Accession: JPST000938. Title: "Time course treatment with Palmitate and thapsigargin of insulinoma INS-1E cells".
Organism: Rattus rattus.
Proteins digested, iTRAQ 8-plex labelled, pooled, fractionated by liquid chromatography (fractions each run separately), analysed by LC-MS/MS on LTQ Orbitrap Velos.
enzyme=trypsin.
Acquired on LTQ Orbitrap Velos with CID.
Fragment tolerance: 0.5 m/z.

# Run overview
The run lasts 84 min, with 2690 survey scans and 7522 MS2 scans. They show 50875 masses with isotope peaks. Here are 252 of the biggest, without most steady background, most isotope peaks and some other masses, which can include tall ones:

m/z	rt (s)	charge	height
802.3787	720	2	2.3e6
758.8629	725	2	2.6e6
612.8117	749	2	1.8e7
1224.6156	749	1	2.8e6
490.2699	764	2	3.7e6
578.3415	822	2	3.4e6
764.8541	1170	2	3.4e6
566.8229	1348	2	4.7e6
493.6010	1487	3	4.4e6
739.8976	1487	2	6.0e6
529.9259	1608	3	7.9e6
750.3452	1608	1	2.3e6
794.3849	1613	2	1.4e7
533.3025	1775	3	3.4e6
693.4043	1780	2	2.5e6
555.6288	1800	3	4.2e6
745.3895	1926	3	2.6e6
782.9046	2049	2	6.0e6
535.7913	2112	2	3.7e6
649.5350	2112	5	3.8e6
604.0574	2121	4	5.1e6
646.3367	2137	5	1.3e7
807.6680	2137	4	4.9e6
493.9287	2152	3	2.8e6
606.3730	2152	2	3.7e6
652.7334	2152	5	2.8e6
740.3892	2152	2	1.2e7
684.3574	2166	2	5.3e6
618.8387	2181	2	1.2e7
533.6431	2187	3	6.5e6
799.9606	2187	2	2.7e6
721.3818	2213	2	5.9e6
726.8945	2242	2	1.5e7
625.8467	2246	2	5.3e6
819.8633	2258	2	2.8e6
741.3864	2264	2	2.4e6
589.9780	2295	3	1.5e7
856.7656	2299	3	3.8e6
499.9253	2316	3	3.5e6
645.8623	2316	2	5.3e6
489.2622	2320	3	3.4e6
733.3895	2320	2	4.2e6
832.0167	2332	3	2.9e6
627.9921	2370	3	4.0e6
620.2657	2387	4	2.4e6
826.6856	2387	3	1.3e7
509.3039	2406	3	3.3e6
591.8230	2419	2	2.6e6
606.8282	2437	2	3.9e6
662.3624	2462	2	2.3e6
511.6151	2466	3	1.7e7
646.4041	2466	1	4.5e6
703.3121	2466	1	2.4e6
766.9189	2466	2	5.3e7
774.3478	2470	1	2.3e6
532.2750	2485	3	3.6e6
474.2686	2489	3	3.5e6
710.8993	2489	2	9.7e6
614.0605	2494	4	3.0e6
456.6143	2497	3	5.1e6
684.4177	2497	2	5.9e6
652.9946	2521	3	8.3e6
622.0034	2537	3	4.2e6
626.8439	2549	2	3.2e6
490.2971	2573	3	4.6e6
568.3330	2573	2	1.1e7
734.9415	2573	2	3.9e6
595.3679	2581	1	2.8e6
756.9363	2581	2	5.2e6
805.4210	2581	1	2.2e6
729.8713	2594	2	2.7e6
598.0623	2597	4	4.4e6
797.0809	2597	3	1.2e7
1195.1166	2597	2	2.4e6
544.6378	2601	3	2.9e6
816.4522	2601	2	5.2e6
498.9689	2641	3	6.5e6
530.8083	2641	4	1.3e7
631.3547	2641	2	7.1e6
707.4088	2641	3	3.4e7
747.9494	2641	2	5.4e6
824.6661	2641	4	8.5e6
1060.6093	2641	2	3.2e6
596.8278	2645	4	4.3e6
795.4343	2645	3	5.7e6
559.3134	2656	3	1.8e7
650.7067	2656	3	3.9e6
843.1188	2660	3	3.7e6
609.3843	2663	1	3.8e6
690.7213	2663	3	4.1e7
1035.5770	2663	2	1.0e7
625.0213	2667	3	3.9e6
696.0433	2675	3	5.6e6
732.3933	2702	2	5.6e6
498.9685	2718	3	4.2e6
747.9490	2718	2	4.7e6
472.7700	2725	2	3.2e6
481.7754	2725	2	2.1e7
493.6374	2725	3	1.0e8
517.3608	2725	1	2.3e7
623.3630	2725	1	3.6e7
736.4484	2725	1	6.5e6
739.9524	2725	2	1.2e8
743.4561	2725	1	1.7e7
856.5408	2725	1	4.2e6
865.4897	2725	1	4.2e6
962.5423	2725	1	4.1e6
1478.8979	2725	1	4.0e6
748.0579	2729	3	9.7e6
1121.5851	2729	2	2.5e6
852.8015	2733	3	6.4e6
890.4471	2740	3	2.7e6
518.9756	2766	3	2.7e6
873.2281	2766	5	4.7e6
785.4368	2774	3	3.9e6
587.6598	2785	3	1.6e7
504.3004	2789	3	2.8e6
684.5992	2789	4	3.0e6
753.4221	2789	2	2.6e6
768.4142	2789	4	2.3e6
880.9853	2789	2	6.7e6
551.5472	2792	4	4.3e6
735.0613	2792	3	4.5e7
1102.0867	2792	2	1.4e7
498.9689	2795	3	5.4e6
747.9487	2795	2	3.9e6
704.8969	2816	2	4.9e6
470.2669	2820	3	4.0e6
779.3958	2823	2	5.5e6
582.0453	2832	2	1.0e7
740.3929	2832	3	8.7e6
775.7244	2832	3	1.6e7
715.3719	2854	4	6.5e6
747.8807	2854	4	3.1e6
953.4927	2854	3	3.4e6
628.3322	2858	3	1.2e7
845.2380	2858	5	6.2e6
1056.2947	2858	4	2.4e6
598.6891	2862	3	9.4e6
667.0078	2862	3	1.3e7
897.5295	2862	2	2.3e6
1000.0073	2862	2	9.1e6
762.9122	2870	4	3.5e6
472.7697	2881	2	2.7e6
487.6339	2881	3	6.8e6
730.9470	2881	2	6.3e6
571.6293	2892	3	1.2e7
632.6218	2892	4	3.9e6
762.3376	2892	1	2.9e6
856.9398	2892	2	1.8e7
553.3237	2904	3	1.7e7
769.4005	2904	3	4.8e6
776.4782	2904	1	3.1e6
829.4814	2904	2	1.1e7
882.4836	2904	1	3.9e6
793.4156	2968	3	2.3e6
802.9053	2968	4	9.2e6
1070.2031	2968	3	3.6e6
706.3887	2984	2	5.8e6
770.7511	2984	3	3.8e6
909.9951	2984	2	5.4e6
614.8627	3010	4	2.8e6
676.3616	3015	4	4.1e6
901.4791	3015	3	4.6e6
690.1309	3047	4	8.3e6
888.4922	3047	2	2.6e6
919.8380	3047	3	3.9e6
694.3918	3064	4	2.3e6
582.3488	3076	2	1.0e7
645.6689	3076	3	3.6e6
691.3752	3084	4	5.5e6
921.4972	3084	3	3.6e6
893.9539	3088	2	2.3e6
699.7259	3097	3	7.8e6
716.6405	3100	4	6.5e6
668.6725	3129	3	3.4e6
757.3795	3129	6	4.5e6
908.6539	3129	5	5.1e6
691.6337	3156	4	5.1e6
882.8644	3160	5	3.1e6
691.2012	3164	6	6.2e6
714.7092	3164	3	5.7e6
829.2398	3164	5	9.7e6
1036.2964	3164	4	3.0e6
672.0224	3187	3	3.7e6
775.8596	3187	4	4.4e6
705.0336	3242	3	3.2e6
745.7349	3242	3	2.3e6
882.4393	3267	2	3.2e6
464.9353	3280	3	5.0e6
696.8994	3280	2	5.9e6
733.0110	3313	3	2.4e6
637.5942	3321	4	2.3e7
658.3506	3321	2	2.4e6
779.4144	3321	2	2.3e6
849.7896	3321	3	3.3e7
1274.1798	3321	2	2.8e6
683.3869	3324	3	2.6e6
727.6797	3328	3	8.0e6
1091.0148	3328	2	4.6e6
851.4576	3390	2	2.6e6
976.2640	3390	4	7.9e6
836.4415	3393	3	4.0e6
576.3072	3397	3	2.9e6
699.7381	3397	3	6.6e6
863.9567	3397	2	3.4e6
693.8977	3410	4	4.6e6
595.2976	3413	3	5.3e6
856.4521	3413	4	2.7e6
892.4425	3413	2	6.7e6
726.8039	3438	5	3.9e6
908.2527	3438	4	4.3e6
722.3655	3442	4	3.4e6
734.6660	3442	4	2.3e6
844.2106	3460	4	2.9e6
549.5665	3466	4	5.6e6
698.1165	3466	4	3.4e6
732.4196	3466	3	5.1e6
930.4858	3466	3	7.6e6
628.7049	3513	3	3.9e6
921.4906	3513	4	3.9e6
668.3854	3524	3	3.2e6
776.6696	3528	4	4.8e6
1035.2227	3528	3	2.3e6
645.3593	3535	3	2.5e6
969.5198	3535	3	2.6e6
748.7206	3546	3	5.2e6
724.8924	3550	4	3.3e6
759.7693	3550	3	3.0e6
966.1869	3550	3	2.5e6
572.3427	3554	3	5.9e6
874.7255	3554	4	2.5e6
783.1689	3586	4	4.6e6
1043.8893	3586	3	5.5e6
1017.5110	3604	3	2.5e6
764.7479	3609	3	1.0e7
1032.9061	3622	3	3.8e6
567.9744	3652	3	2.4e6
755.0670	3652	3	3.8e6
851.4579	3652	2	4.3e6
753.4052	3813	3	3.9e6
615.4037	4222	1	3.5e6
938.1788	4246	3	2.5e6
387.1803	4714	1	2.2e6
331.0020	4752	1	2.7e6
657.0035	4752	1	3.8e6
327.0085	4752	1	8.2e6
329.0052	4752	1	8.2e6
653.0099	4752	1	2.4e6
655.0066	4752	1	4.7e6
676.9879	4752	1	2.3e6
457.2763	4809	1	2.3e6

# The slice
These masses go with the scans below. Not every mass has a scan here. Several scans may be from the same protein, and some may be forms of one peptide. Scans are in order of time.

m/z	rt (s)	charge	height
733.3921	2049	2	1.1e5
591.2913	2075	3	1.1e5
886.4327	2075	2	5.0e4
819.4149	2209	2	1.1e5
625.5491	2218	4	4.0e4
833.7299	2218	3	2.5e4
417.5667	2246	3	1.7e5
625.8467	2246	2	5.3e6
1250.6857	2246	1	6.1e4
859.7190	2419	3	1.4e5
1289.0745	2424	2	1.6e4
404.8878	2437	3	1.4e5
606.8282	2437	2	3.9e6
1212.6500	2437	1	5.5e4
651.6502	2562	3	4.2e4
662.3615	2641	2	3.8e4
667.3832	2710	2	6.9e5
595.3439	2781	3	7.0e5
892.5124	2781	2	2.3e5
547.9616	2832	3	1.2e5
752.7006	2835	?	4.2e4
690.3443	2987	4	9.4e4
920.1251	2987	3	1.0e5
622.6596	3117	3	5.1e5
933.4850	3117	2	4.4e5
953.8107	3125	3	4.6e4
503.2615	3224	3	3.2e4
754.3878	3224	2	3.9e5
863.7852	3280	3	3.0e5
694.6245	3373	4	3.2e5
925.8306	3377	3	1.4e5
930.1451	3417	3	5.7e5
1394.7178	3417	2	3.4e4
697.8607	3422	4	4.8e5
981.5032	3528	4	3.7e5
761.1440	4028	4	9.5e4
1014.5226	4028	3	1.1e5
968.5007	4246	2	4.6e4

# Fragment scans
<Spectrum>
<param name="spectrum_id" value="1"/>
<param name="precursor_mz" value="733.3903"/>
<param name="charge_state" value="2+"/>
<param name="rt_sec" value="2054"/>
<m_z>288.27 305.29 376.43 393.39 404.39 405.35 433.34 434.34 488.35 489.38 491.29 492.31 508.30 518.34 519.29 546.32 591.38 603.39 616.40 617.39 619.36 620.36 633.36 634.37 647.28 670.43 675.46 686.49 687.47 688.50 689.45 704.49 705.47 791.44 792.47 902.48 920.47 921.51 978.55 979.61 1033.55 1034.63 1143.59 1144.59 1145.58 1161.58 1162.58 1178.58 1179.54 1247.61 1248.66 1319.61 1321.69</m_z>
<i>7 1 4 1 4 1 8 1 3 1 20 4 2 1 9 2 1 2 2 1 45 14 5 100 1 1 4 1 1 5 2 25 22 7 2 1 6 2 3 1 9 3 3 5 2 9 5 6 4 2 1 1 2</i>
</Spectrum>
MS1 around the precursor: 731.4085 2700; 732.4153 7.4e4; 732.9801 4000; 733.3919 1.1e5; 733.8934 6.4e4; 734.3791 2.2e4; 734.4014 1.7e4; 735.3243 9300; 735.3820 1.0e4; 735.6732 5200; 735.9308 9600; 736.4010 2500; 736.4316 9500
Possible sequences:
1. (itraq8)-QLESSEAEIR | confident
Protein: Ras association domain family member 8 (Rassf8, D4AAU5, Rattus norvegicus)
Labelled peaks: 288.27 -> y2, 433.34 -> b1, 434.34 -> b1+i, 488.35 -> y4, 489.38 -> y4+i, 546.32 -> b2, 675.46 -> b3, 704.49 -> y6, 791.44 -> y7, 792.47 -> y7+i, 902.48 -> y8-18, 920.47 -> y8, 921.51 -> y8+i, 978.55 -> b6, 979.61 -> b6+i, 1033.55 -> y9, 1034.63 -> y9+i, 1161.58 -> b8-17, 1162.58 -> b8-17+i, 1178.58 -> b8, 1179.54 -> b8+i

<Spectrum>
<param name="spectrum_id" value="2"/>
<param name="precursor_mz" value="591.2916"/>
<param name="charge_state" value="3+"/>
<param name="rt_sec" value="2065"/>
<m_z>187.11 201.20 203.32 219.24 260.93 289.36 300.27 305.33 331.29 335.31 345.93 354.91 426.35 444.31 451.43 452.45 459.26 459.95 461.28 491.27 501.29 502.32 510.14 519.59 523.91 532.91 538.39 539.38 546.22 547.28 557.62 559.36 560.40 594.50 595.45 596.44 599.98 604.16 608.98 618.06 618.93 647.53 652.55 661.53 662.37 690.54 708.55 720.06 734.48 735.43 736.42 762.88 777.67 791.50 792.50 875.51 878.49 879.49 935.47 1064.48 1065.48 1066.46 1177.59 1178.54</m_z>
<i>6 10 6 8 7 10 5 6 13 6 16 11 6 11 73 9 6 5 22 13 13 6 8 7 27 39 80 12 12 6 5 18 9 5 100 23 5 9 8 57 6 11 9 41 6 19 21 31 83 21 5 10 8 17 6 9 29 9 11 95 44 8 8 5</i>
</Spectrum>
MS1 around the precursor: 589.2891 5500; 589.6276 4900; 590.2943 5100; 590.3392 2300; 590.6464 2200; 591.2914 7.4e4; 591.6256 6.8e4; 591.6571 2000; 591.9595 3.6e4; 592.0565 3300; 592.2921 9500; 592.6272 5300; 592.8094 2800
Possible sequences:
1. (ac)-M(ox)DRLC(cam)GSGELGSK(itraq8) | confident
Protein: ATP-binding cassette sub-family C member 3 (Abcc3, O88563, Rattus norvegicus)
Labelled peaks: 305.33 -> b2, 354.91 -> y4(2+), 444.31 -> b3-17, 451.43 -> y1, 452.45 -> y1+i, 459.26 -> b8-18(2+), 461.28 -> b3, 491.27 -> y7(2+), 523.91 -> b9-18(2+), 532.91 -> b9(2+), 538.39 -> y2, 539.38 -> y2+i, 595.45 -> y3, 596.44 -> y3+i, 599.98 -> y9(2+), 608.98 -> b11-18(2+), 618.06 -> b11(2+), 647.53 -> y10-18(2+), 652.55 -> b12-18(2+), 661.53 -> b12(2+), 690.54 -> y4-18, 708.55 -> y4, 734.48 -> y11(2+) or b5, 791.50 -> b6, 792.50 -> b6+i, 878.49 -> b7, 879.49 -> b7+i, 935.47 -> b8, 1064.48 -> b9, 1065.48 -> b9+i, 1177.59 -> b10, 1178.54 -> b10+i

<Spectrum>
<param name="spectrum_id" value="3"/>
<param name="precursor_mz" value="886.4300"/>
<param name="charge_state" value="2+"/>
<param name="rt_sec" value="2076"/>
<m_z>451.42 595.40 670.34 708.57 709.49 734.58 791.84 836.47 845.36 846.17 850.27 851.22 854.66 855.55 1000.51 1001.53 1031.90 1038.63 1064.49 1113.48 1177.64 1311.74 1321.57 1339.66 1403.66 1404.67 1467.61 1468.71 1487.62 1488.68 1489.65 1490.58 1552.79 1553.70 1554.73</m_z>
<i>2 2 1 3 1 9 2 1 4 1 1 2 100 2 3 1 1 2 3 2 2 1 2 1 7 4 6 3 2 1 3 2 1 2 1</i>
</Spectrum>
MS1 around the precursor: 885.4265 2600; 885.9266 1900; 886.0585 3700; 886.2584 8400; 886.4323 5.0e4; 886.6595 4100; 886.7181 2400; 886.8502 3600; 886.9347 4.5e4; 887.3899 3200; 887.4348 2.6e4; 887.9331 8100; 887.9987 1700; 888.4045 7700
The same neutral mass as scan 2, at another charge and at about the same time. Shared peaks include scan 2's b9, b10, y1, y3 and y4.
Possible sequences:
1. (ac)-M(ox)DRLC(cam)GSGELGSK(itraq8) | probable
Protein: ATP-binding cassette sub-family C member 3 (Abcc3, O88563, Rattus norvegicus)
Labelled peaks: 451.42 -> y1, 595.40 -> y3, 708.57 -> y4, 709.49 -> y4+i, 734.58 -> y11(2+), 1064.49 -> b9, 1177.64 -> b10, 1321.57 -> b12

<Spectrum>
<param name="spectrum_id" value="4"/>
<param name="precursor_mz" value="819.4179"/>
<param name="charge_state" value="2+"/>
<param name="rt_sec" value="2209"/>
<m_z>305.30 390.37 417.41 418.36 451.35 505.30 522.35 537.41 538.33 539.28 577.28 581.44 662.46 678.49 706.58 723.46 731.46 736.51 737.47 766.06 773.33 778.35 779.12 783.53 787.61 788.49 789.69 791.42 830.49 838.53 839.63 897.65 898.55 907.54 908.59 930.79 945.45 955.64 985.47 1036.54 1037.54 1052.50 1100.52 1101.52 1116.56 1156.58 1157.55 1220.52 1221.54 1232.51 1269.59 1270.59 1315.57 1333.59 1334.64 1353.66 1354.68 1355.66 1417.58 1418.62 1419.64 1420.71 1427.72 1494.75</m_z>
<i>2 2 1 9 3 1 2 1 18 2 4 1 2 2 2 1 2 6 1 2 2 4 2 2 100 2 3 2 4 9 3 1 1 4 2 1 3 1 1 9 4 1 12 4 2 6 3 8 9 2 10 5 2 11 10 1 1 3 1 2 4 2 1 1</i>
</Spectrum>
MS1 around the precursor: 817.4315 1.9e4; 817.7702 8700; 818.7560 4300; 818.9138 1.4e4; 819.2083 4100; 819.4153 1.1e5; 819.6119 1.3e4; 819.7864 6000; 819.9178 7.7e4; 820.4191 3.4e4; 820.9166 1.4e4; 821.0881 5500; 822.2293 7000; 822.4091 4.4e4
Possible sequences:
1. (itraq8)-ISW(diox)DM(ox)DSK(itraq8) | likely
Protein: Phytanoyl-CoA hydroxylase-interacting protein-like (Phyhipl, Q6AYN4, Rattus norvegicus), if the peptide is right
Labelled peaks: 418.36 -> b1, 451.35 -> y1, 538.33 -> y2, 539.28 -> y2+i, 838.53 -> b4, 839.63 -> b4+i, 985.47 -> b5, 1100.52 -> b6, 1101.52 -> b6+i, 1220.52 -> y7

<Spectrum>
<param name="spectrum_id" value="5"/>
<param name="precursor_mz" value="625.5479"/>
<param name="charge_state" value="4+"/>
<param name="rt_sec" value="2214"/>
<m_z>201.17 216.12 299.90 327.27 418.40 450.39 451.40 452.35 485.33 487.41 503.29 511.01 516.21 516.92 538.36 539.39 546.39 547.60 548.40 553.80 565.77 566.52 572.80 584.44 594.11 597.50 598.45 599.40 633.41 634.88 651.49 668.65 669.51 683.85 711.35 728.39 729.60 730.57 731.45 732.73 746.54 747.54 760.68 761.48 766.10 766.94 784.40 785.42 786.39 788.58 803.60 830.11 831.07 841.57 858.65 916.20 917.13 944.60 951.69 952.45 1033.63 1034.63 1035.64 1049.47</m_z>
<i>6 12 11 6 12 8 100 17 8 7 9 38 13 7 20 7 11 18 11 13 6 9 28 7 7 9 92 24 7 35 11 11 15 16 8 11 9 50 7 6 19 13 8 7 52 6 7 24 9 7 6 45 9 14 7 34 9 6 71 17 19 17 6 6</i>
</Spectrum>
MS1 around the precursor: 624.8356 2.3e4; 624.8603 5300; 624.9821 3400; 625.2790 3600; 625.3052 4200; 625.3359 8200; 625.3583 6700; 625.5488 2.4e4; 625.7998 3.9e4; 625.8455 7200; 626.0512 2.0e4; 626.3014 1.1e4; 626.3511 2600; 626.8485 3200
Possible sequences:
1. (itraq8)-M(ox)W(diox)DPHNDPNAQGDAFK(itraq8) | probable
Protein: U1 small nuclear ribonucleoprotein 70 kDa (Snrnp70, F7FIU1, Rattus norvegicus)
Labelled peaks: 299.90 -> y2(2+), 451.40 -> y1, 485.33 -> y6(2+), 598.45 -> y2, 599.40 -> y2+i, 651.49 -> y3-18, 669.51 -> y3, 683.85 -> y10(2+), 730.57 -> b9(2+), 766.10 -> b10(2+), 784.40 -> y4, 785.42 -> b3, 786.39 -> b3+i, 830.11 -> b11(2+), 841.57 -> y5, 916.20 -> b13(2+), 951.69 -> b14(2+)

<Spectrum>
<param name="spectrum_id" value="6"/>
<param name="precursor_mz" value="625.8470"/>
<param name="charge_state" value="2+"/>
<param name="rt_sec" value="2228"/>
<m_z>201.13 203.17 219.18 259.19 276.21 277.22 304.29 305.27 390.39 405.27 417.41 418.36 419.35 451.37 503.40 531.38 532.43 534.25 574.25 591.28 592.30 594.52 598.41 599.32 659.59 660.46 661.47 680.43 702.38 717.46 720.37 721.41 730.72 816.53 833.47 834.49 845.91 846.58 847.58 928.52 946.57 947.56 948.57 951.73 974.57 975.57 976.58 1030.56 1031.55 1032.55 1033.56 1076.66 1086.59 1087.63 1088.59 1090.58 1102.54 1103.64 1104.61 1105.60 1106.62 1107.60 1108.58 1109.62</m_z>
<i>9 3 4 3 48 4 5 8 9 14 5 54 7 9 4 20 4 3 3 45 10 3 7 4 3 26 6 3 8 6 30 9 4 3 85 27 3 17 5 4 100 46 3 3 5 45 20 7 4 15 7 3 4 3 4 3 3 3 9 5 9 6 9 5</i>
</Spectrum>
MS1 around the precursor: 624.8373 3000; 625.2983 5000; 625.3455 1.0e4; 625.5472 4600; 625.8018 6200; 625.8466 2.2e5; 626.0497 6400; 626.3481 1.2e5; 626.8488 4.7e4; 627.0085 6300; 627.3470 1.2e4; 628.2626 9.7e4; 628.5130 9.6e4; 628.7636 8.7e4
Possible sequences:
1. (itraq8)-LLEGEETR | confident
Protein: Alpha-internexin (Ina, P23565, Rattus norvegicus) (or a close relative)
Labelled peaks: 259.19 -> y2-17, 276.21 -> y2, 390.39 -> a1, 405.27 -> y3, 417.41 -> y7(2+), 418.36 -> b1, 419.35 -> b1+i, 503.40 -> a2, 531.38 -> b2, 532.43 -> b2+i, 534.25 -> y4, 574.25 -> y5-17, 591.28 -> y5, 592.30 -> y5+i, 660.46 -> b3, 661.47 -> b3+i, 702.38 -> y6-18, 717.46 -> b4, 720.37 -> y6, 721.41 -> y6+i, 833.47 -> y7, 834.49 -> y7+i, 846.58 -> b5, 847.58 -> b5+i, 975.57 -> b6, 976.58 -> b6+i, 1076.66 -> b7

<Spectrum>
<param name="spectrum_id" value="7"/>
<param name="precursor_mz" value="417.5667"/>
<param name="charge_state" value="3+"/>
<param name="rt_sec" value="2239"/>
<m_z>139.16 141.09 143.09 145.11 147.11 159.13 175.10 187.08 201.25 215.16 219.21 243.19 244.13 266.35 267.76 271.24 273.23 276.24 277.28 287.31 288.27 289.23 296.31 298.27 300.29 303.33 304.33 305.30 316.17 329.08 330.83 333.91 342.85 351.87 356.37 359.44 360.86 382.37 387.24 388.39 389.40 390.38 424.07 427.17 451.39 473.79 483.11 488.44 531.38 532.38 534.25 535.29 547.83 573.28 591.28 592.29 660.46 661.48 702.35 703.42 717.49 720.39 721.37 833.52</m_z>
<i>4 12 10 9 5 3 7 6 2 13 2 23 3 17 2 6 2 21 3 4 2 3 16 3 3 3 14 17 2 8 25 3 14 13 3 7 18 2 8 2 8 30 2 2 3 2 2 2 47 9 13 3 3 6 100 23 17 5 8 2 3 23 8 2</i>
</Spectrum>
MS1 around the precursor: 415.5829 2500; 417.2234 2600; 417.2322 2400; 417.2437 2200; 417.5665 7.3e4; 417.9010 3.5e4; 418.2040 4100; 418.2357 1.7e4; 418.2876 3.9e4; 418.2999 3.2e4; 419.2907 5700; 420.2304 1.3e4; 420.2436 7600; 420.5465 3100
Same neutral mass as scan 6, at another charge and at about the same time. The peaks in common include scan 6's b2, b3, b4, y2, y4, y5, y6 and y7.
Possible sequences:
1. (itraq8)-LLEGEETR | confident
Protein: Alpha-internexin (Ina, P23565, Rattus norvegicus) (or a close relative)
Labelled peaks: 175.10 -> y1, 266.35 -> b2(2+), 267.76 -> y4(2+), 276.24 -> y2, 296.31 -> y5(2+), 330.83 -> b3(2+), 351.87 -> y6-18(2+), 360.86 -> y6(2+), 387.24 -> y3-18, 388.39 -> y3-18+i, 390.38 -> a1, 531.38 -> b2, 532.38 -> b2+i, 534.25 -> y4, 535.29 -> y4+i, 573.28 -> y5-18, 591.28 -> y5, 592.29 -> y5+i, 660.46 -> b3, 661.48 -> b3+i, 702.35 -> y6-18, 703.42 -> y6-18+i, 717.49 -> b4, 720.39 -> y6, 721.37 -> y6+i, 833.52 -> y7

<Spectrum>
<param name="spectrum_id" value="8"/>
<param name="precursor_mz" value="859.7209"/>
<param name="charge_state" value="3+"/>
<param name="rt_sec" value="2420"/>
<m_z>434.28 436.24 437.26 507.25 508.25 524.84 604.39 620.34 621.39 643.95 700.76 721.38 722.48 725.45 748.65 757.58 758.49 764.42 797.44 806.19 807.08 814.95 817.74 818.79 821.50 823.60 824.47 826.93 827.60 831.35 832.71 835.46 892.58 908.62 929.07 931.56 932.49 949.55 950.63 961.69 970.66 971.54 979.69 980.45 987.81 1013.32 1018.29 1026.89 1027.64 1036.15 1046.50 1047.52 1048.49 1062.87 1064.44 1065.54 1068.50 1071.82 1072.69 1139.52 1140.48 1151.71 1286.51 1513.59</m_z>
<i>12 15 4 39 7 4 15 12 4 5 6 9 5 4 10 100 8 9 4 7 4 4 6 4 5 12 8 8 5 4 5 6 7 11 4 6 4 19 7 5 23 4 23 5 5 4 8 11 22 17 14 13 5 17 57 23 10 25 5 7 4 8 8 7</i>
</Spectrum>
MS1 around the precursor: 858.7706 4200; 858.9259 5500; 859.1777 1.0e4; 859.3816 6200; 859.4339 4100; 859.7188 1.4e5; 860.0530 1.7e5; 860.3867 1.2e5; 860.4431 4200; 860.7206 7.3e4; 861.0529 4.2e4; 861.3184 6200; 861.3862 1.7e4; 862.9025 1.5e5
Possible sequences:
1. (itraq8)-EGIC(cam)GSC(cam)AM(ox)NIN(deam)GGNTLAC(cam)TR | confident
Protein: Succinate dehydrogenase [ubiquinone] iron-sulfur subunit, mitochondrial (Sdhb, P21913, Rattus norvegicus)
Labelled peaks: 434.28 -> b1, 436.24 -> y3, 437.26 -> y3+i, 507.25 -> y4, 508.25 -> y4+i, 604.39 -> b3, 620.34 -> y5, 621.39 -> y5+i, 700.76 -> b10(2+), 721.38 -> y6, 722.48 -> y6+i, 748.65 -> b11-18(2+), 757.58 -> b11(2+), 764.42 -> b4, 814.95 -> b12(2+), 821.50 -> b5, 892.58 -> y8, 929.07 -> b15(2+), 931.56 -> y9-18, 949.55 -> y9, 950.63 -> y9+i, 970.66 -> b16-18(2+), 979.69 -> b16(2+), 1026.89 -> b17-18(2+), 1036.15 -> b17(2+), 1046.50 -> y10-18, 1064.44 -> y10, 1065.54 -> y10+i, 1068.50 -> b7, 1071.82 -> b18(2+), 1139.52 -> b8, 1140.48 -> b8+i, 1151.71 -> b19(2+), 1286.51 -> b9, 1513.59 -> b11

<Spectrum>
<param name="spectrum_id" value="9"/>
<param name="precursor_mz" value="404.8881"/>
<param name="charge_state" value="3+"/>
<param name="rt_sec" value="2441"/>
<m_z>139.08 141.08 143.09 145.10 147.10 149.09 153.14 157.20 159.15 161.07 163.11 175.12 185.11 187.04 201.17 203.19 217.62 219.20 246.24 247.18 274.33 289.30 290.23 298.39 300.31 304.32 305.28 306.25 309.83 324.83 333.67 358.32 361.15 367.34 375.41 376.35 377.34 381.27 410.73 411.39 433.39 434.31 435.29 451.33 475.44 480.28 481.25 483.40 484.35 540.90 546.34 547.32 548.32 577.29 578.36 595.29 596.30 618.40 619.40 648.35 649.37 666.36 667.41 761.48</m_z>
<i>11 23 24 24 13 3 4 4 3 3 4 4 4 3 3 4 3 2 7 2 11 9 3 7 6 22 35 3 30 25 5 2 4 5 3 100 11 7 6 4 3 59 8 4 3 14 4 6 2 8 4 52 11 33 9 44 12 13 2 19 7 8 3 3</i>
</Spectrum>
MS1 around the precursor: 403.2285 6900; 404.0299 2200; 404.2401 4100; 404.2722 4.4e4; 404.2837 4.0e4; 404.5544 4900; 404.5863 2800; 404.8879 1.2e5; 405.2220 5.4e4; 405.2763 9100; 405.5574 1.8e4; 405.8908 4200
Possible sequences:
1. (itraq8)-ELADSFAR | confident
Protein: Huntingtin interacting protein 1 (Hip1, A0ABK0LGQ7, Rattus norvegicus)
Labelled peaks: 175.12 -> y1, 246.24 -> y2, 274.33 -> b2(2+), 289.30 -> y5-18(2+), 309.83 -> b3(2+), 324.83 -> y6-18(2+), 333.67 -> y6(2+), 410.73 -> b5(2+), 434.31 -> b1, 435.29 -> b1+i, 480.28 -> y4, 481.25 -> y4+i, 547.32 -> b2, 548.32 -> b2+i, 595.29 -> y5, 596.30 -> y5+i, 618.40 -> b3, 619.40 -> b3+i, 648.35 -> y6-18, 649.37 -> y6-18+i, 666.36 -> y6, 667.41 -> y6+i

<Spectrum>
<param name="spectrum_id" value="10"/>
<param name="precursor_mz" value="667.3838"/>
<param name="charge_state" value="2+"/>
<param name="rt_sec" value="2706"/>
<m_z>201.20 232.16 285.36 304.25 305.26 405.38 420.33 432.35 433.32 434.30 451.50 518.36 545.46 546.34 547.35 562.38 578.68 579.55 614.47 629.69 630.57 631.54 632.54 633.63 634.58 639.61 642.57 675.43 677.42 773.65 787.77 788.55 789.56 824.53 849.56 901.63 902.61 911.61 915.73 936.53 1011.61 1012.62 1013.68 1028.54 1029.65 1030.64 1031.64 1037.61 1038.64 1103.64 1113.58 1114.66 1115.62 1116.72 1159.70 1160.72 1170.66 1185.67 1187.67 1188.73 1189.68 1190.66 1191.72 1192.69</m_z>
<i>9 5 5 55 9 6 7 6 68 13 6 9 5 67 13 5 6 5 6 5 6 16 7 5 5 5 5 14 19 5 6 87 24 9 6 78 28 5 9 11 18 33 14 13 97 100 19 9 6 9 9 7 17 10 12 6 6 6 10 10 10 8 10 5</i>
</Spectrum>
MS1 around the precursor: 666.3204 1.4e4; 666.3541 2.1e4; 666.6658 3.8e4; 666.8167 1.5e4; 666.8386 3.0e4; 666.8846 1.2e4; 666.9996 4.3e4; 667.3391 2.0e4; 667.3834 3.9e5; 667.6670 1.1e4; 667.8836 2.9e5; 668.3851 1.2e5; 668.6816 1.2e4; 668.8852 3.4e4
Possible sequences:
1. (itraq8)-QILELEER | possible
2. (itraq8)-QLLEELER | possible
The evidence is split between these peptides.
Protein: Alpha-internexin (Ina, P23565, Rattus norvegicus), if the peptide is right
Labelled peaks, taking the likeliest candidate: 304.25 -> y2, 405.38 -> a1, 433.32 -> b1 or y3, 451.50 -> y7(2+), 518.36 -> a2, 546.34 -> y4, 547.35 -> y4+i, 631.54 -> a3, 642.57 -> b3-17, 675.43 -> y5, 788.55 -> y6 or b4, 901.63 -> y7 or b5, 1012.62 -> b6-18, 1030.64 -> b6, 1031.64 -> b6+i, 1159.70 -> b7, 1160.72 -> b7+i

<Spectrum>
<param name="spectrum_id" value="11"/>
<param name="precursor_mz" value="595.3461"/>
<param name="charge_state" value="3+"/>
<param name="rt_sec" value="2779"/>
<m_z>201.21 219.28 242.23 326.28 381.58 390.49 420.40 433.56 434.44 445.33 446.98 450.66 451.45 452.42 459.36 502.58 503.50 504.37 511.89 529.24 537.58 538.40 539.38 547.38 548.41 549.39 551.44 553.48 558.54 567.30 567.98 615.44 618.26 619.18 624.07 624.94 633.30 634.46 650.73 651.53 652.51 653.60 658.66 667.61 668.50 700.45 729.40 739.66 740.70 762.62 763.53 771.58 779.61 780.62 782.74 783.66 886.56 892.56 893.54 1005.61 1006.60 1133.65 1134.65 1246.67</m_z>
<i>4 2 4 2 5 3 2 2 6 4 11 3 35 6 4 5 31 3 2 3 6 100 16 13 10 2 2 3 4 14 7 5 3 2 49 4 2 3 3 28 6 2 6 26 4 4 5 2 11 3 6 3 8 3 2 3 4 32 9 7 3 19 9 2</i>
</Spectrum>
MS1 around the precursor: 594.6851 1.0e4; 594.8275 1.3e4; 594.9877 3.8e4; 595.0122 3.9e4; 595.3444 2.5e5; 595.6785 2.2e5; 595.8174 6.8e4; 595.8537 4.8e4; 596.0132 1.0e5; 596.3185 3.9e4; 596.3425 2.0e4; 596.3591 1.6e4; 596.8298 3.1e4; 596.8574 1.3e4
Possible sequences:
1. (itraq8)-EISEELQISK(itraq8) | confident
Protein: RCG25289 (Epm2aip1, A6I3J2, Rattus norvegicus)
Labelled peaks: 326.28 -> y3(2+), 446.98 -> b5(2+) or y5(2+), 451.45 -> y1, 452.42 -> y1+i, 503.50 -> b6(2+), 538.40 -> y2, 539.38 -> y2+i, 547.38 -> b2, 624.07 -> b8(2+), 651.53 -> y3, 652.51 -> y3+i, 667.61 -> b9(2+), 763.53 -> b4, 779.61 -> y4, 780.62 -> y4+i, 892.56 -> b5, 893.54 -> b5+i, 1005.61 -> b6, 1006.60 -> b6+i, 1133.65 -> b7, 1134.65 -> b7+i, 1246.67 -> b8

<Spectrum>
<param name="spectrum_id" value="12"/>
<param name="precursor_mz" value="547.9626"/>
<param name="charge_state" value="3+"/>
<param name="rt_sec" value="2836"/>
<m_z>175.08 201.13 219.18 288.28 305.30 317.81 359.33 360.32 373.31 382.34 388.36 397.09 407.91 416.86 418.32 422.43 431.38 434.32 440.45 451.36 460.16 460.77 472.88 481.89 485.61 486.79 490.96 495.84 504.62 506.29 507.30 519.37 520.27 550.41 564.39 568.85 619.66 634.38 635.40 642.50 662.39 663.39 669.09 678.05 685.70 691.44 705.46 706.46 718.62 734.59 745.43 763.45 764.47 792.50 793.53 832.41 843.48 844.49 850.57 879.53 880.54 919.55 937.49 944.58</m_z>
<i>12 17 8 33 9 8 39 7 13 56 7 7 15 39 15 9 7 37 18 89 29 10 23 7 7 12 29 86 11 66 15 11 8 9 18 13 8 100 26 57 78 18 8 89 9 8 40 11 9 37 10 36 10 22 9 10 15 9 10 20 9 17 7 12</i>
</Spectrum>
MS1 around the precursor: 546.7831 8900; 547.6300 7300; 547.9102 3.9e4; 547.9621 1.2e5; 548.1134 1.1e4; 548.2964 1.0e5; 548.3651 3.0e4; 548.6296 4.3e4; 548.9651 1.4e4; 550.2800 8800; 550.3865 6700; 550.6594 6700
Possible sequences:
1. (itraq8)-EDITSSAQFALR | confident
Protein: Zinc finger RNA-binding protein (Zfr, Q562A2, Rattus norvegicus)
Labelled peaks: 175.08 -> y1, 288.28 -> y2, 317.81 -> y5(2+), 359.33 -> y3, 360.32 -> y3+i, 397.09 -> y7(2+), 431.38 -> y8-18(2+), 434.32 -> b1, 440.45 -> y8(2+), 481.89 -> y9-18(2+), 490.96 -> y9(2+), 495.84 -> b7-18(2+), 506.29 -> y4, 507.30 -> y4+i, 568.85 -> b8(2+), 634.38 -> y5, 635.40 -> y5+i, 642.50 -> b9(2+), 662.39 -> b3, 663.39 -> b3+i, 669.09 -> b10-18(2+), 678.05 -> b10(2+), 705.46 -> y6, 706.46 -> y6+i, 734.59 -> b11(2+), 745.43 -> b4-18, 763.45 -> b4, 764.47 -> b4+i, 792.50 -> y7, 793.53 -> y7+i, 850.57 -> b5, 879.53 -> y8, 880.54 -> y8+i, 919.55 -> b6-18, 937.49 -> b6

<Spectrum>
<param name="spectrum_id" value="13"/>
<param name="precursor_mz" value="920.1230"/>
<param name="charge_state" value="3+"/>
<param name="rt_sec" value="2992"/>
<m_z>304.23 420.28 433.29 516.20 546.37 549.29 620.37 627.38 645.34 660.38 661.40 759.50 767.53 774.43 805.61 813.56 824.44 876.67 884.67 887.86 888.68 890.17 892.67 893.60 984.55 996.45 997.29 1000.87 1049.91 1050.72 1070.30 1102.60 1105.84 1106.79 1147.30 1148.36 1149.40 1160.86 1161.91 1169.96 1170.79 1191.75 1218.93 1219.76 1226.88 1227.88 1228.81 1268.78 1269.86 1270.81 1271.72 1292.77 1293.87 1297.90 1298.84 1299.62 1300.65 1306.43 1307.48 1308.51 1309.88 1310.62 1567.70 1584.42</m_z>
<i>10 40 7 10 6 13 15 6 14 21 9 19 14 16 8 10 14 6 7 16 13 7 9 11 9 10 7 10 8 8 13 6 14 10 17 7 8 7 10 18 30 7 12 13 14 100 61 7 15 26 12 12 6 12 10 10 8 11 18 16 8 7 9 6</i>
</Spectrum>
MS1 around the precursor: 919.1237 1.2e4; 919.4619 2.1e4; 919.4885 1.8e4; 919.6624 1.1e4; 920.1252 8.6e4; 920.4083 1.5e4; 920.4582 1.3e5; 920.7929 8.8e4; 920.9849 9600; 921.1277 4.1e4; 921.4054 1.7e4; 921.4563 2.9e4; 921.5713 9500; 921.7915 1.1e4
Possible sequences:
1. (itraq8)-DEAFGC(cam)YYQEK(itraq8)VNLEER | confident
Protein: Signal transducer and activator of transcription (Stat2, Q5XI26, Rattus norvegicus)
Labelled peaks: 304.23 -> y2, 420.28 -> b1, 433.29 -> y3, 546.37 -> y4, 549.29 -> b2, 620.37 -> b3, 660.38 -> y5, 661.40 -> y5+i, 759.50 -> y6, 767.53 -> b4, 824.44 -> b5, 887.86 -> y11(2+), 984.55 -> b6, 996.45 -> y13(2+), 1000.87 -> b11(2+), 1049.91 -> b12(2+), 1070.30 -> y14(2+), 1105.84 -> y15(2+), 1169.96 -> y16(2+), 1191.75 -> y7, 1227.88 -> b15(2+), 1292.77 -> b16(2+), 1310.62 -> b8, 1567.70 -> b10

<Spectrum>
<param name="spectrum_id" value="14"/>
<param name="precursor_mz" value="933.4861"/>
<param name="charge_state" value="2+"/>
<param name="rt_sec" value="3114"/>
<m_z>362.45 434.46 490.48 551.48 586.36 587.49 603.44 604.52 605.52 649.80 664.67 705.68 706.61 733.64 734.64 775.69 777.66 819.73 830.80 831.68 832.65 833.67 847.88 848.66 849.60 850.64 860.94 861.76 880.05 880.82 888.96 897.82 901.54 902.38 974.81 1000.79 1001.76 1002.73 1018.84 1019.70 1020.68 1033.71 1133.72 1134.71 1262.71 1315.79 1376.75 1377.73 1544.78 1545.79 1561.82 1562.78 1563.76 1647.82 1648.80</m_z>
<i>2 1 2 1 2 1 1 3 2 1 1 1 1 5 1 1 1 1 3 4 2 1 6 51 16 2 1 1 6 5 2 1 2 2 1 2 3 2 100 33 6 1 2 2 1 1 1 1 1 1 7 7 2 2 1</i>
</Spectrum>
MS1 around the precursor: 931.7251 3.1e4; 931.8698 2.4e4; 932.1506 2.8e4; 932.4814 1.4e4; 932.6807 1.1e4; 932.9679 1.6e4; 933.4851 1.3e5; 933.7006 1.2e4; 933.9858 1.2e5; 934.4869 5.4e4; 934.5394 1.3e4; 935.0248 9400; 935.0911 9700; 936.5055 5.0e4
Possible sequences:
1. (itraq8)-GQNEDPGSLLTQFR | confident
Protein: Amino acid transporter heavy chain SLC3A2 (Slc3a2, Q794F9, Rattus norvegicus)
Labelled peaks: 490.48 -> b2, 551.48 -> y4, 604.52 -> b3, 733.64 -> b4, 734.64 -> b4+i, 777.66 -> y6, 830.80 -> b5-18, 831.68 -> b5-17, 832.65 -> b5-17+i, 848.66 -> b5, 849.60 -> b5+i, 1000.79 -> y9-18, 1001.76 -> y9-17, 1002.73 -> b7, 1018.84 -> y9, 1019.70 -> y9+i, 1133.72 -> y10, 1134.71 -> y10+i

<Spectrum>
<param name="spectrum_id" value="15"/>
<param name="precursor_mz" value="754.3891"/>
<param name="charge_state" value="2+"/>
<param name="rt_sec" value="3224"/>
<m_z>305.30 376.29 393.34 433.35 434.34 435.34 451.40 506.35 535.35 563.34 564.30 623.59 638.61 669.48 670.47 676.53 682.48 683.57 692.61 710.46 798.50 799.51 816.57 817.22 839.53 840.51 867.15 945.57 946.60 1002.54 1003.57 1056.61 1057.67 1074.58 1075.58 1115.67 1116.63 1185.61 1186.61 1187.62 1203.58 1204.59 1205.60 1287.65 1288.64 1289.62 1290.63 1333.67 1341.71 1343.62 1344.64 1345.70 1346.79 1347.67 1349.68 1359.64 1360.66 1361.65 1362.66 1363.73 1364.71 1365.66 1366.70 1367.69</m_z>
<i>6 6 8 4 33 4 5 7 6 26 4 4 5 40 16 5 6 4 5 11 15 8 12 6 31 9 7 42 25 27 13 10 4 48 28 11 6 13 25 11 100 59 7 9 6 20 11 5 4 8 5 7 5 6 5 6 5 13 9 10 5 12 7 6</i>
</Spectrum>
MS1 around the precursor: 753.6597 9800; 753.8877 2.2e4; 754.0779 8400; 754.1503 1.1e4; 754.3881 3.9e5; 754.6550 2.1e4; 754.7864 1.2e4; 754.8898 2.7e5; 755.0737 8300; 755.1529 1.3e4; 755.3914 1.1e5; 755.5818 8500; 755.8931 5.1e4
Possible sequences:
1. (itraq8)-EEFEYIAFR | confident
Protein: Endoplasmic reticulum junction formation protein lunapark (Lnpk, A6HMC2, Rattus norvegicus)
Labelled peaks: 305.30 -> y2-17, 376.29 -> y3-17, 393.34 -> y3, 434.34 -> b1, 435.34 -> b1+i, 506.35 -> y4, 535.35 -> a2, 563.34 -> b2, 564.30 -> b2+i, 669.48 -> y5, 670.47 -> y5+i, 682.48 -> a3, 710.46 -> b3, 798.50 -> y6, 799.51 -> y6+i, 839.53 -> b4, 840.51 -> b4+i, 945.57 -> y7, 946.60 -> y7+i, 1002.54 -> b5, 1003.57 -> b5+i, 1056.61 -> y8-18, 1074.58 -> y8, 1075.58 -> y8+i, 1115.67 -> b6, 1116.63 -> b6+i, 1186.61 -> b7, 1187.62 -> b7+i, 1333.67 -> b8

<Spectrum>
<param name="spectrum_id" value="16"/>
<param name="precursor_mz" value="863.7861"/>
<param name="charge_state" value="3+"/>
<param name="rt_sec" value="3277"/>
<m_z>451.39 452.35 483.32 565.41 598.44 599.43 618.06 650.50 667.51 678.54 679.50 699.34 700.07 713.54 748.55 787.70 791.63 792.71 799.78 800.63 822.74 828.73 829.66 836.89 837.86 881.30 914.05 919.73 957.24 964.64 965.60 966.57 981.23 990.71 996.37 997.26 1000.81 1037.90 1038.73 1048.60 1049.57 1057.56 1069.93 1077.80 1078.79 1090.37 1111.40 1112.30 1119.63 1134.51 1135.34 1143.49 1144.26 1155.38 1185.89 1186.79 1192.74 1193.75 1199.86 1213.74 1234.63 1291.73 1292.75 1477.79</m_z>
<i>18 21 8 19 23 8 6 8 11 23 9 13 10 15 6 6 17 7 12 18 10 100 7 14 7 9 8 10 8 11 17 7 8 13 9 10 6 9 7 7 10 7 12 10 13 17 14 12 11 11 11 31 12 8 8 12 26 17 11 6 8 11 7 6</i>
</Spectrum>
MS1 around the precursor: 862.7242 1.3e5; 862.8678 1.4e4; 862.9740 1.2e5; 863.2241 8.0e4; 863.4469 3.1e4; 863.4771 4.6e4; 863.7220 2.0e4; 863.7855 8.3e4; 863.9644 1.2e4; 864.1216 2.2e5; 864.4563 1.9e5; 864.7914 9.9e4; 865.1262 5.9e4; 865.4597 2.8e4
Possible sequences:
1. (itraq8)-FILIQASDVGEM(ox)HDDFK(itraq8) | confident
Protein: Gasdermin A (Gsdma, D3ZA32, Rattus norvegicus)
Labelled peaks: 451.39 -> y1, 452.35 -> b1, 483.32 -> y5(2+), 565.41 -> b2, 598.44 -> y2, 599.43 -> y2+i, 650.50 -> a3, 678.54 -> b3, 679.50 -> b3+i, 699.34 -> y9(2+), 713.54 -> y3, 791.63 -> b4, 792.71 -> b4+i, 800.63 -> y11(2+), 828.73 -> y4, 829.66 -> y4+i, 919.73 -> b5, 965.60 -> y5, 966.57 -> y5+i, 990.71 -> b6, 1069.93 -> y16(2+) or b16(2+), 1077.80 -> b7, 1192.74 -> b8, 1193.75 -> b8+i, 1291.73 -> b9, 1292.75 -> b9+i, 1477.79 -> b11

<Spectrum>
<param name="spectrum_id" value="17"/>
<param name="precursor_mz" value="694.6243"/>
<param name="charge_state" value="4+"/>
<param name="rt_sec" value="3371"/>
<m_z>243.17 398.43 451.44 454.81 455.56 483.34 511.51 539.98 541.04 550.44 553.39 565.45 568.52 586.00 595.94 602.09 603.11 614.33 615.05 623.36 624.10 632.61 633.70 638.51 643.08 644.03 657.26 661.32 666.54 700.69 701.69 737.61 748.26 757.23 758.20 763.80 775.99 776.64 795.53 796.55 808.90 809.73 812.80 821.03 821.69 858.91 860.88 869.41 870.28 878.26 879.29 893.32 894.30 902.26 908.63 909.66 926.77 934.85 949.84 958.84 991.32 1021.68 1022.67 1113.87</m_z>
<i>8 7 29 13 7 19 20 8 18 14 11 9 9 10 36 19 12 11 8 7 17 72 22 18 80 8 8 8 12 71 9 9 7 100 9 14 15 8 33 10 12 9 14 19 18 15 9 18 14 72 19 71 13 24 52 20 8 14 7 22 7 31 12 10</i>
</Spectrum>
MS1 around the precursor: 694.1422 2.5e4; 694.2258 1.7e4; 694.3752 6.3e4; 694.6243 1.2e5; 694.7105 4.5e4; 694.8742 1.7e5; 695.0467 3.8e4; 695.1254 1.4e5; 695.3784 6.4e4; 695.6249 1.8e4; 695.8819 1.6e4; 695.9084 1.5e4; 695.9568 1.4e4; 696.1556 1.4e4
Possible sequences:
1. (itraq8)-TM(ox)LELLNQLDGFDSRGDVK(itraq8) | confident
Protein: 26S proteasome regulatory subunit 4 (Psmc1, P62193, Rattus norvegicus)
Labelled peaks: 398.43 -> b4(2+), 451.44 -> y1, 483.34 -> y6(2+), 541.04 -> y7(2+), 550.44 -> y2, 553.39 -> b2, 586.00 -> y13(3+), 632.61 -> b8(2+), 638.51 -> a3, 643.08 -> y9(2+), 661.32 -> y15(3+), 666.54 -> b3, 700.69 -> y10(2+), 737.61 -> b10-18(2+), 757.23 -> y11(2+), 795.53 -> b4, 796.55 -> b4+i, 821.03 -> y12(2+), 878.26 -> y13(2+), 908.63 -> b5, 909.66 -> b5+i, 934.85 -> y14(2+), 949.84 -> b14(2+), 991.32 -> y15(2+), 1021.68 -> b6, 1022.67 -> b6+i, 1113.87 -> b17(2+)

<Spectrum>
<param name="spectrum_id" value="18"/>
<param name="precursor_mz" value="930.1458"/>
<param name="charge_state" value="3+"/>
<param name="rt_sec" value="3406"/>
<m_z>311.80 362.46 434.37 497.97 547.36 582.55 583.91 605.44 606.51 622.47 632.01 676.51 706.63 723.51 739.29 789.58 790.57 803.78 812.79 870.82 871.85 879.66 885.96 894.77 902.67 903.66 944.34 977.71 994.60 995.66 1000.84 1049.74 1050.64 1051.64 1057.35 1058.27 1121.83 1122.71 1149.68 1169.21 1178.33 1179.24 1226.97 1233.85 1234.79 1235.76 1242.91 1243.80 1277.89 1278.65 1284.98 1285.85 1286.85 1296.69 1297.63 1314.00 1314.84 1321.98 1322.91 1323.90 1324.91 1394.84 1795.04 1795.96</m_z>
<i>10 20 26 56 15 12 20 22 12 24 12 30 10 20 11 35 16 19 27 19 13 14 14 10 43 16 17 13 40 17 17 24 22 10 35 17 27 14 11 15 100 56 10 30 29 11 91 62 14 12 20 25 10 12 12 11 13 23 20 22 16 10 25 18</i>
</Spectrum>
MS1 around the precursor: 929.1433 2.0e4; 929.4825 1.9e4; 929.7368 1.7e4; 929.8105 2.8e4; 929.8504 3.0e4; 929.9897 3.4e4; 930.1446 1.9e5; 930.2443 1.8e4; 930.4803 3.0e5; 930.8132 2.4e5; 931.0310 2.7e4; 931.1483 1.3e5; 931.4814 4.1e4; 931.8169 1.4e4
Possible sequences:
1. (itraq8)-ELELLFGC(cam)QVEGDAAETPPRPR | confident
Protein: Dual specificity mitogen-activated protein kinase kinase 1 (Map2k1, Q01986, Rattus norvegicus)
Labelled peaks: 311.80 -> y5(2+), 362.46 -> y6(2+), 434.37 -> b1, 497.97 -> y9(2+), 547.36 -> b2, 583.91 -> y11(2+), 605.44 -> y5-17, 622.47 -> y5, 676.51 -> b3, 723.51 -> y6, 789.58 -> b4, 790.57 -> b4+i, 870.82 -> y16(2+), 902.67 -> b5, 903.66 -> b5+i, 944.34 -> y17(2+), 977.71 -> y9-17, 994.60 -> y9, 995.66 -> y9+i, 1000.84 -> y18(2+), 1049.74 -> b6, 1057.35 -> y19(2+), 1121.83 -> y20(2+), 1149.68 -> y11-17, 1169.21 -> y21-18(2+), 1178.33 -> y21(2+), 1394.84 -> y13 or b9, 1795.04 -> b13, 1795.96 -> b13+i

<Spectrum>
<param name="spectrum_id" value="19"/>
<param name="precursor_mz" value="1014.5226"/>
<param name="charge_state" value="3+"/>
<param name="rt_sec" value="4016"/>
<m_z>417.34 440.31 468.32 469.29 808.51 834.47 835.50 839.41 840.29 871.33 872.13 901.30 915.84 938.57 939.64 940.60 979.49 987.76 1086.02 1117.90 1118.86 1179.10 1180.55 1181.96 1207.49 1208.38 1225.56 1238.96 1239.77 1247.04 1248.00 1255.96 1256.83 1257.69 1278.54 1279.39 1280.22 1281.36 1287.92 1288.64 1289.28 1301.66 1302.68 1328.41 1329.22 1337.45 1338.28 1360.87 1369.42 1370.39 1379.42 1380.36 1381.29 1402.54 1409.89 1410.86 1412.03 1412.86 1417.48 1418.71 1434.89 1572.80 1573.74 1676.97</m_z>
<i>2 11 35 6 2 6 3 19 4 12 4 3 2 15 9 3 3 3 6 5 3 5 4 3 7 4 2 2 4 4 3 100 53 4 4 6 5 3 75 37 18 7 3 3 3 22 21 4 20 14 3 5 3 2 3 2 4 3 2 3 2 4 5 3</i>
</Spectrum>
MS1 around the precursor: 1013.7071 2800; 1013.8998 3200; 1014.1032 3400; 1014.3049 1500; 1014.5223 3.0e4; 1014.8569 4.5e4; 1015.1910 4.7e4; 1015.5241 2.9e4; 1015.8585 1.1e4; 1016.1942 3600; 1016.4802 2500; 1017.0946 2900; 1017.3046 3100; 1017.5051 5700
Possible sequences:
1. (itraq8)-YPGGESYQDLVQRLEPVIM(ox)ELER | probable
Protein: 6-phosphofructo-2-kinase/fructose-2,6-bisphosphatase 2 (Pfkfb2, Q9JJH5, Rattus norvegicus)
Labelled peaks: 417.34 -> y3, 440.31 -> a1, 468.32 -> b1, 469.29 -> b1+i, 808.51 -> b5, 871.33 -> y14(2+), 1287.92 -> y22(2+), 1301.66 -> b9, 1302.68 -> b9+i, 1369.42 -> b21(2+)

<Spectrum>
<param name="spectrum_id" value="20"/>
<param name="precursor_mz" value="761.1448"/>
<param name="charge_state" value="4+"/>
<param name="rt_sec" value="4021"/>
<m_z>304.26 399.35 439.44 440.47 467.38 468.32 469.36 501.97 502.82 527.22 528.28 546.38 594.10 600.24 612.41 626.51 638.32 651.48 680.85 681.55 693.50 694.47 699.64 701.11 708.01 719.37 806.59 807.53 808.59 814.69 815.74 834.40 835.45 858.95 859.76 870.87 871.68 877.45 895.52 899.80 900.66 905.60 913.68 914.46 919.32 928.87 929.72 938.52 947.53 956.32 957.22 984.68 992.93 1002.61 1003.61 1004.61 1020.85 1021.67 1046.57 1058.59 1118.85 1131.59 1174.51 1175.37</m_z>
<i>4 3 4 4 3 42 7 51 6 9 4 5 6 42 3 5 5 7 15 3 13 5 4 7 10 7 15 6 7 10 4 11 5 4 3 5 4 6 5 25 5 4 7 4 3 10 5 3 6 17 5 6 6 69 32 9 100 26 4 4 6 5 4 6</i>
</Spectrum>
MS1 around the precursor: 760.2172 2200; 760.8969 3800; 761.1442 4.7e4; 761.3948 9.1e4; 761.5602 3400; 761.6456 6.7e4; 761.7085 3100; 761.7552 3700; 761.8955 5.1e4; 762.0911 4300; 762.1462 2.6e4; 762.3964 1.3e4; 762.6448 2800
Possible sequences:
1. (itraq8)-YPGGESYQDLVQRLEPVIM(ox)ELER | confident
Protein: 6-phosphofructo-2-kinase/fructose-2,6-bisphosphatase 2 (Pfkfb2, Q9JJH5, Rattus norvegicus)
Labelled peaks: 304.26 -> y2, 399.35 -> y3-18, 468.32 -> b1, 469.36 -> b1+i, 501.97 -> y8(2+), 546.38 -> y4, 693.50 -> y5, 694.47 -> y5+i, 701.11 -> y11(2+), 708.01 -> b10(2+), 806.59 -> y6, 807.53 -> y6+i, 808.59 -> b5, 814.69 -> y13(2+), 895.52 -> b6, 899.80 -> b13(2+), 905.60 -> y7, 928.87 -> y15(2+), 956.32 -> b14(2+), 984.68 -> y8-18, 1002.61 -> y8, 1003.61 -> y8+i, 1020.85 -> b15(2+), 1058.59 -> b7, 1118.85 -> b17(2+), 1175.37 -> b18(2+)

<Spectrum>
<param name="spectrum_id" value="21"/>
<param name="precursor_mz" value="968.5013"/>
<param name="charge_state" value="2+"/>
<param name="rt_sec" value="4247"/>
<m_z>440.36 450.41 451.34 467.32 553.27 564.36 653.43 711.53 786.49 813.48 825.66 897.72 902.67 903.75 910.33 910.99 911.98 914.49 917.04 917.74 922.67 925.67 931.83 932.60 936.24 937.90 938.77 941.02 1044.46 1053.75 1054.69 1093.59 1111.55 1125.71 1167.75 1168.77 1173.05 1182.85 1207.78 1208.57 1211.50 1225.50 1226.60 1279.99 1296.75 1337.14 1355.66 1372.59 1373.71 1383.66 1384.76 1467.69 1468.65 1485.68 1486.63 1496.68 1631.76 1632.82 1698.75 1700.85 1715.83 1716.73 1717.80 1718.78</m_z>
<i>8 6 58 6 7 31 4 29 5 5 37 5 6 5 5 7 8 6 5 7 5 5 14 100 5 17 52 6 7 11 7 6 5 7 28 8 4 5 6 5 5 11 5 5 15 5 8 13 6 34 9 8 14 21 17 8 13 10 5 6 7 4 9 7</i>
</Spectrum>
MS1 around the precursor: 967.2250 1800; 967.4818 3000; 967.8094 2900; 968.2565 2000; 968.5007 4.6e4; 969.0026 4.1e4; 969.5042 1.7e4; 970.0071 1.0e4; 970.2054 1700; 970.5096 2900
Possible sequences: unknown

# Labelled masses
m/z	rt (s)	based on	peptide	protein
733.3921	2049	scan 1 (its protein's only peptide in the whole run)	(itraq8)-QLESSEAEIR	Rassf8 (rests on one peptide)
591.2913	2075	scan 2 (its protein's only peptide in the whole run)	(ac)-M(ox)DRLC(cam)GSGELGSK(itraq8)	Abcc3 (rests on one peptide)
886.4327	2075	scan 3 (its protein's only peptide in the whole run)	(ac)-M(ox)DRLC(cam)GSGELGSK(itraq8)	Abcc3 (rests on one peptide)
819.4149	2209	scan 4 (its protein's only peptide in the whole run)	(itraq8)-ISW(diox)DM(ox)DSK(itraq8) (uncertain)	Phyhipl, if the peptide is right (rests on one peptide)
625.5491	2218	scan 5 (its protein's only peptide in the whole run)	(itraq8)-M(ox)W(diox)DPHNDPNAQGDAFK(itraq8)	Snrnp70 (rests on one peptide)
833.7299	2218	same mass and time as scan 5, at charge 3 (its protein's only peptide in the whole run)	(itraq8)-M(ox)W(diox)DPHNDPNAQGDAFK(itraq8)	Snrnp70 (rests on one peptide)
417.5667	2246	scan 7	(itraq8)-LLEGEETR	Ina (or a close relative)
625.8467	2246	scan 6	(itraq8)-LLEGEETR	Ina (or a close relative)
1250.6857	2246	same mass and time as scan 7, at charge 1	(itraq8)-LLEGEETR	Ina (or a close relative)
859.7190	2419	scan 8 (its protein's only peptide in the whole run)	(itraq8)-EGIC(cam)GSC(cam)AM(ox)NIN(deam)GGNTLAC(cam)TR	Sdhb (rests on one peptide)
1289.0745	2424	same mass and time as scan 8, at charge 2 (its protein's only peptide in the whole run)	(itraq8)-EGIC(cam)GSC(cam)AM(ox)NIN(deam)GGNTLAC(cam)TR	Sdhb (rests on one peptide)
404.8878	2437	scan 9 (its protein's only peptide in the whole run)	(itraq8)-ELADSFAR	Hip1 (rests on one peptide)
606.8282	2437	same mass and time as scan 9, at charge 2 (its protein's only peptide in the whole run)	(itraq8)-ELADSFAR	Hip1 (rests on one peptide)
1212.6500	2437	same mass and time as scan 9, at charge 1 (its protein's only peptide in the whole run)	(itraq8)-ELADSFAR	Hip1 (rests on one peptide)
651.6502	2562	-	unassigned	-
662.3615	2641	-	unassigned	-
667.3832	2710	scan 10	(itraq8)-QILELEER (uncertain)	Ina, if the peptide is right
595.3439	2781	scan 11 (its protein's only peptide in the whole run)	(itraq8)-EISEELQISK(itraq8)	Epm2aip1 (rests on one peptide)
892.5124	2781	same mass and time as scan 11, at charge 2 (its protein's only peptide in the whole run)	(itraq8)-EISEELQISK(itraq8)	Epm2aip1 (rests on one peptide)
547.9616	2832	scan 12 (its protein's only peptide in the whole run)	(itraq8)-EDITSSAQFALR	Zfr (rests on one peptide)
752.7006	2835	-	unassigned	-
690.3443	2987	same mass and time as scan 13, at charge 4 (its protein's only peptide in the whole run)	(itraq8)-DEAFGC(cam)YYQEK(itraq8)VNLEER	Stat2 (rests on one peptide)
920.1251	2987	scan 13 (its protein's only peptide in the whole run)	(itraq8)-DEAFGC(cam)YYQEK(itraq8)VNLEER	Stat2 (rests on one peptide)
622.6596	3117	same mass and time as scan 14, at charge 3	(itraq8)-GQNEDPGSLLTQFR	Slc3a2
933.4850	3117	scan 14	(itraq8)-GQNEDPGSLLTQFR	Slc3a2
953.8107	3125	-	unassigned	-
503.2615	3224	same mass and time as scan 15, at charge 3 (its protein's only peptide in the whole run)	(itraq8)-EEFEYIAFR	Lnpk (rests on one peptide)
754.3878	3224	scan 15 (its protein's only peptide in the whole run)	(itraq8)-EEFEYIAFR	Lnpk (rests on one peptide)
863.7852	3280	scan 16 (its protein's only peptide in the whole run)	(itraq8)-FILIQASDVGEM(ox)HDDFK(itraq8)	Gsdma (rests on one peptide)
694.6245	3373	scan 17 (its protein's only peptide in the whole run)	(itraq8)-TM(ox)LELLNQLDGFDSRGDVK(itraq8)	Psmc1 (rests on one peptide)
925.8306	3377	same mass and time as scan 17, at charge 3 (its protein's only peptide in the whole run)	(itraq8)-TM(ox)LELLNQLDGFDSRGDVK(itraq8)	Psmc1 (rests on one peptide)
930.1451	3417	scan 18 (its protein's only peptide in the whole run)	(itraq8)-ELELLFGC(cam)QVEGDAAETPPRPR	Map2k1 (rests on one peptide)
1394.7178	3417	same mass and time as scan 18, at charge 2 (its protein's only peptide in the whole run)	(itraq8)-ELELLFGC(cam)QVEGDAAETPPRPR	Map2k1 (rests on one peptide)
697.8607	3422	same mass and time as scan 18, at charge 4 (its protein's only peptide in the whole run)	(itraq8)-ELELLFGC(cam)QVEGDAAETPPRPR	Map2k1 (rests on one peptide)
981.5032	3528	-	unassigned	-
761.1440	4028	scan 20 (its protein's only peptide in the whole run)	(itraq8)-YPGGESYQDLVQRLEPVIM(ox)ELER	Pfkfb2 (rests on one peptide)
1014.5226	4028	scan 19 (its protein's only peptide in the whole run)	(itraq8)-YPGGESYQDLVQRLEPVIM(ox)ELER	Pfkfb2 (rests on one peptide)
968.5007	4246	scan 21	unassigned	-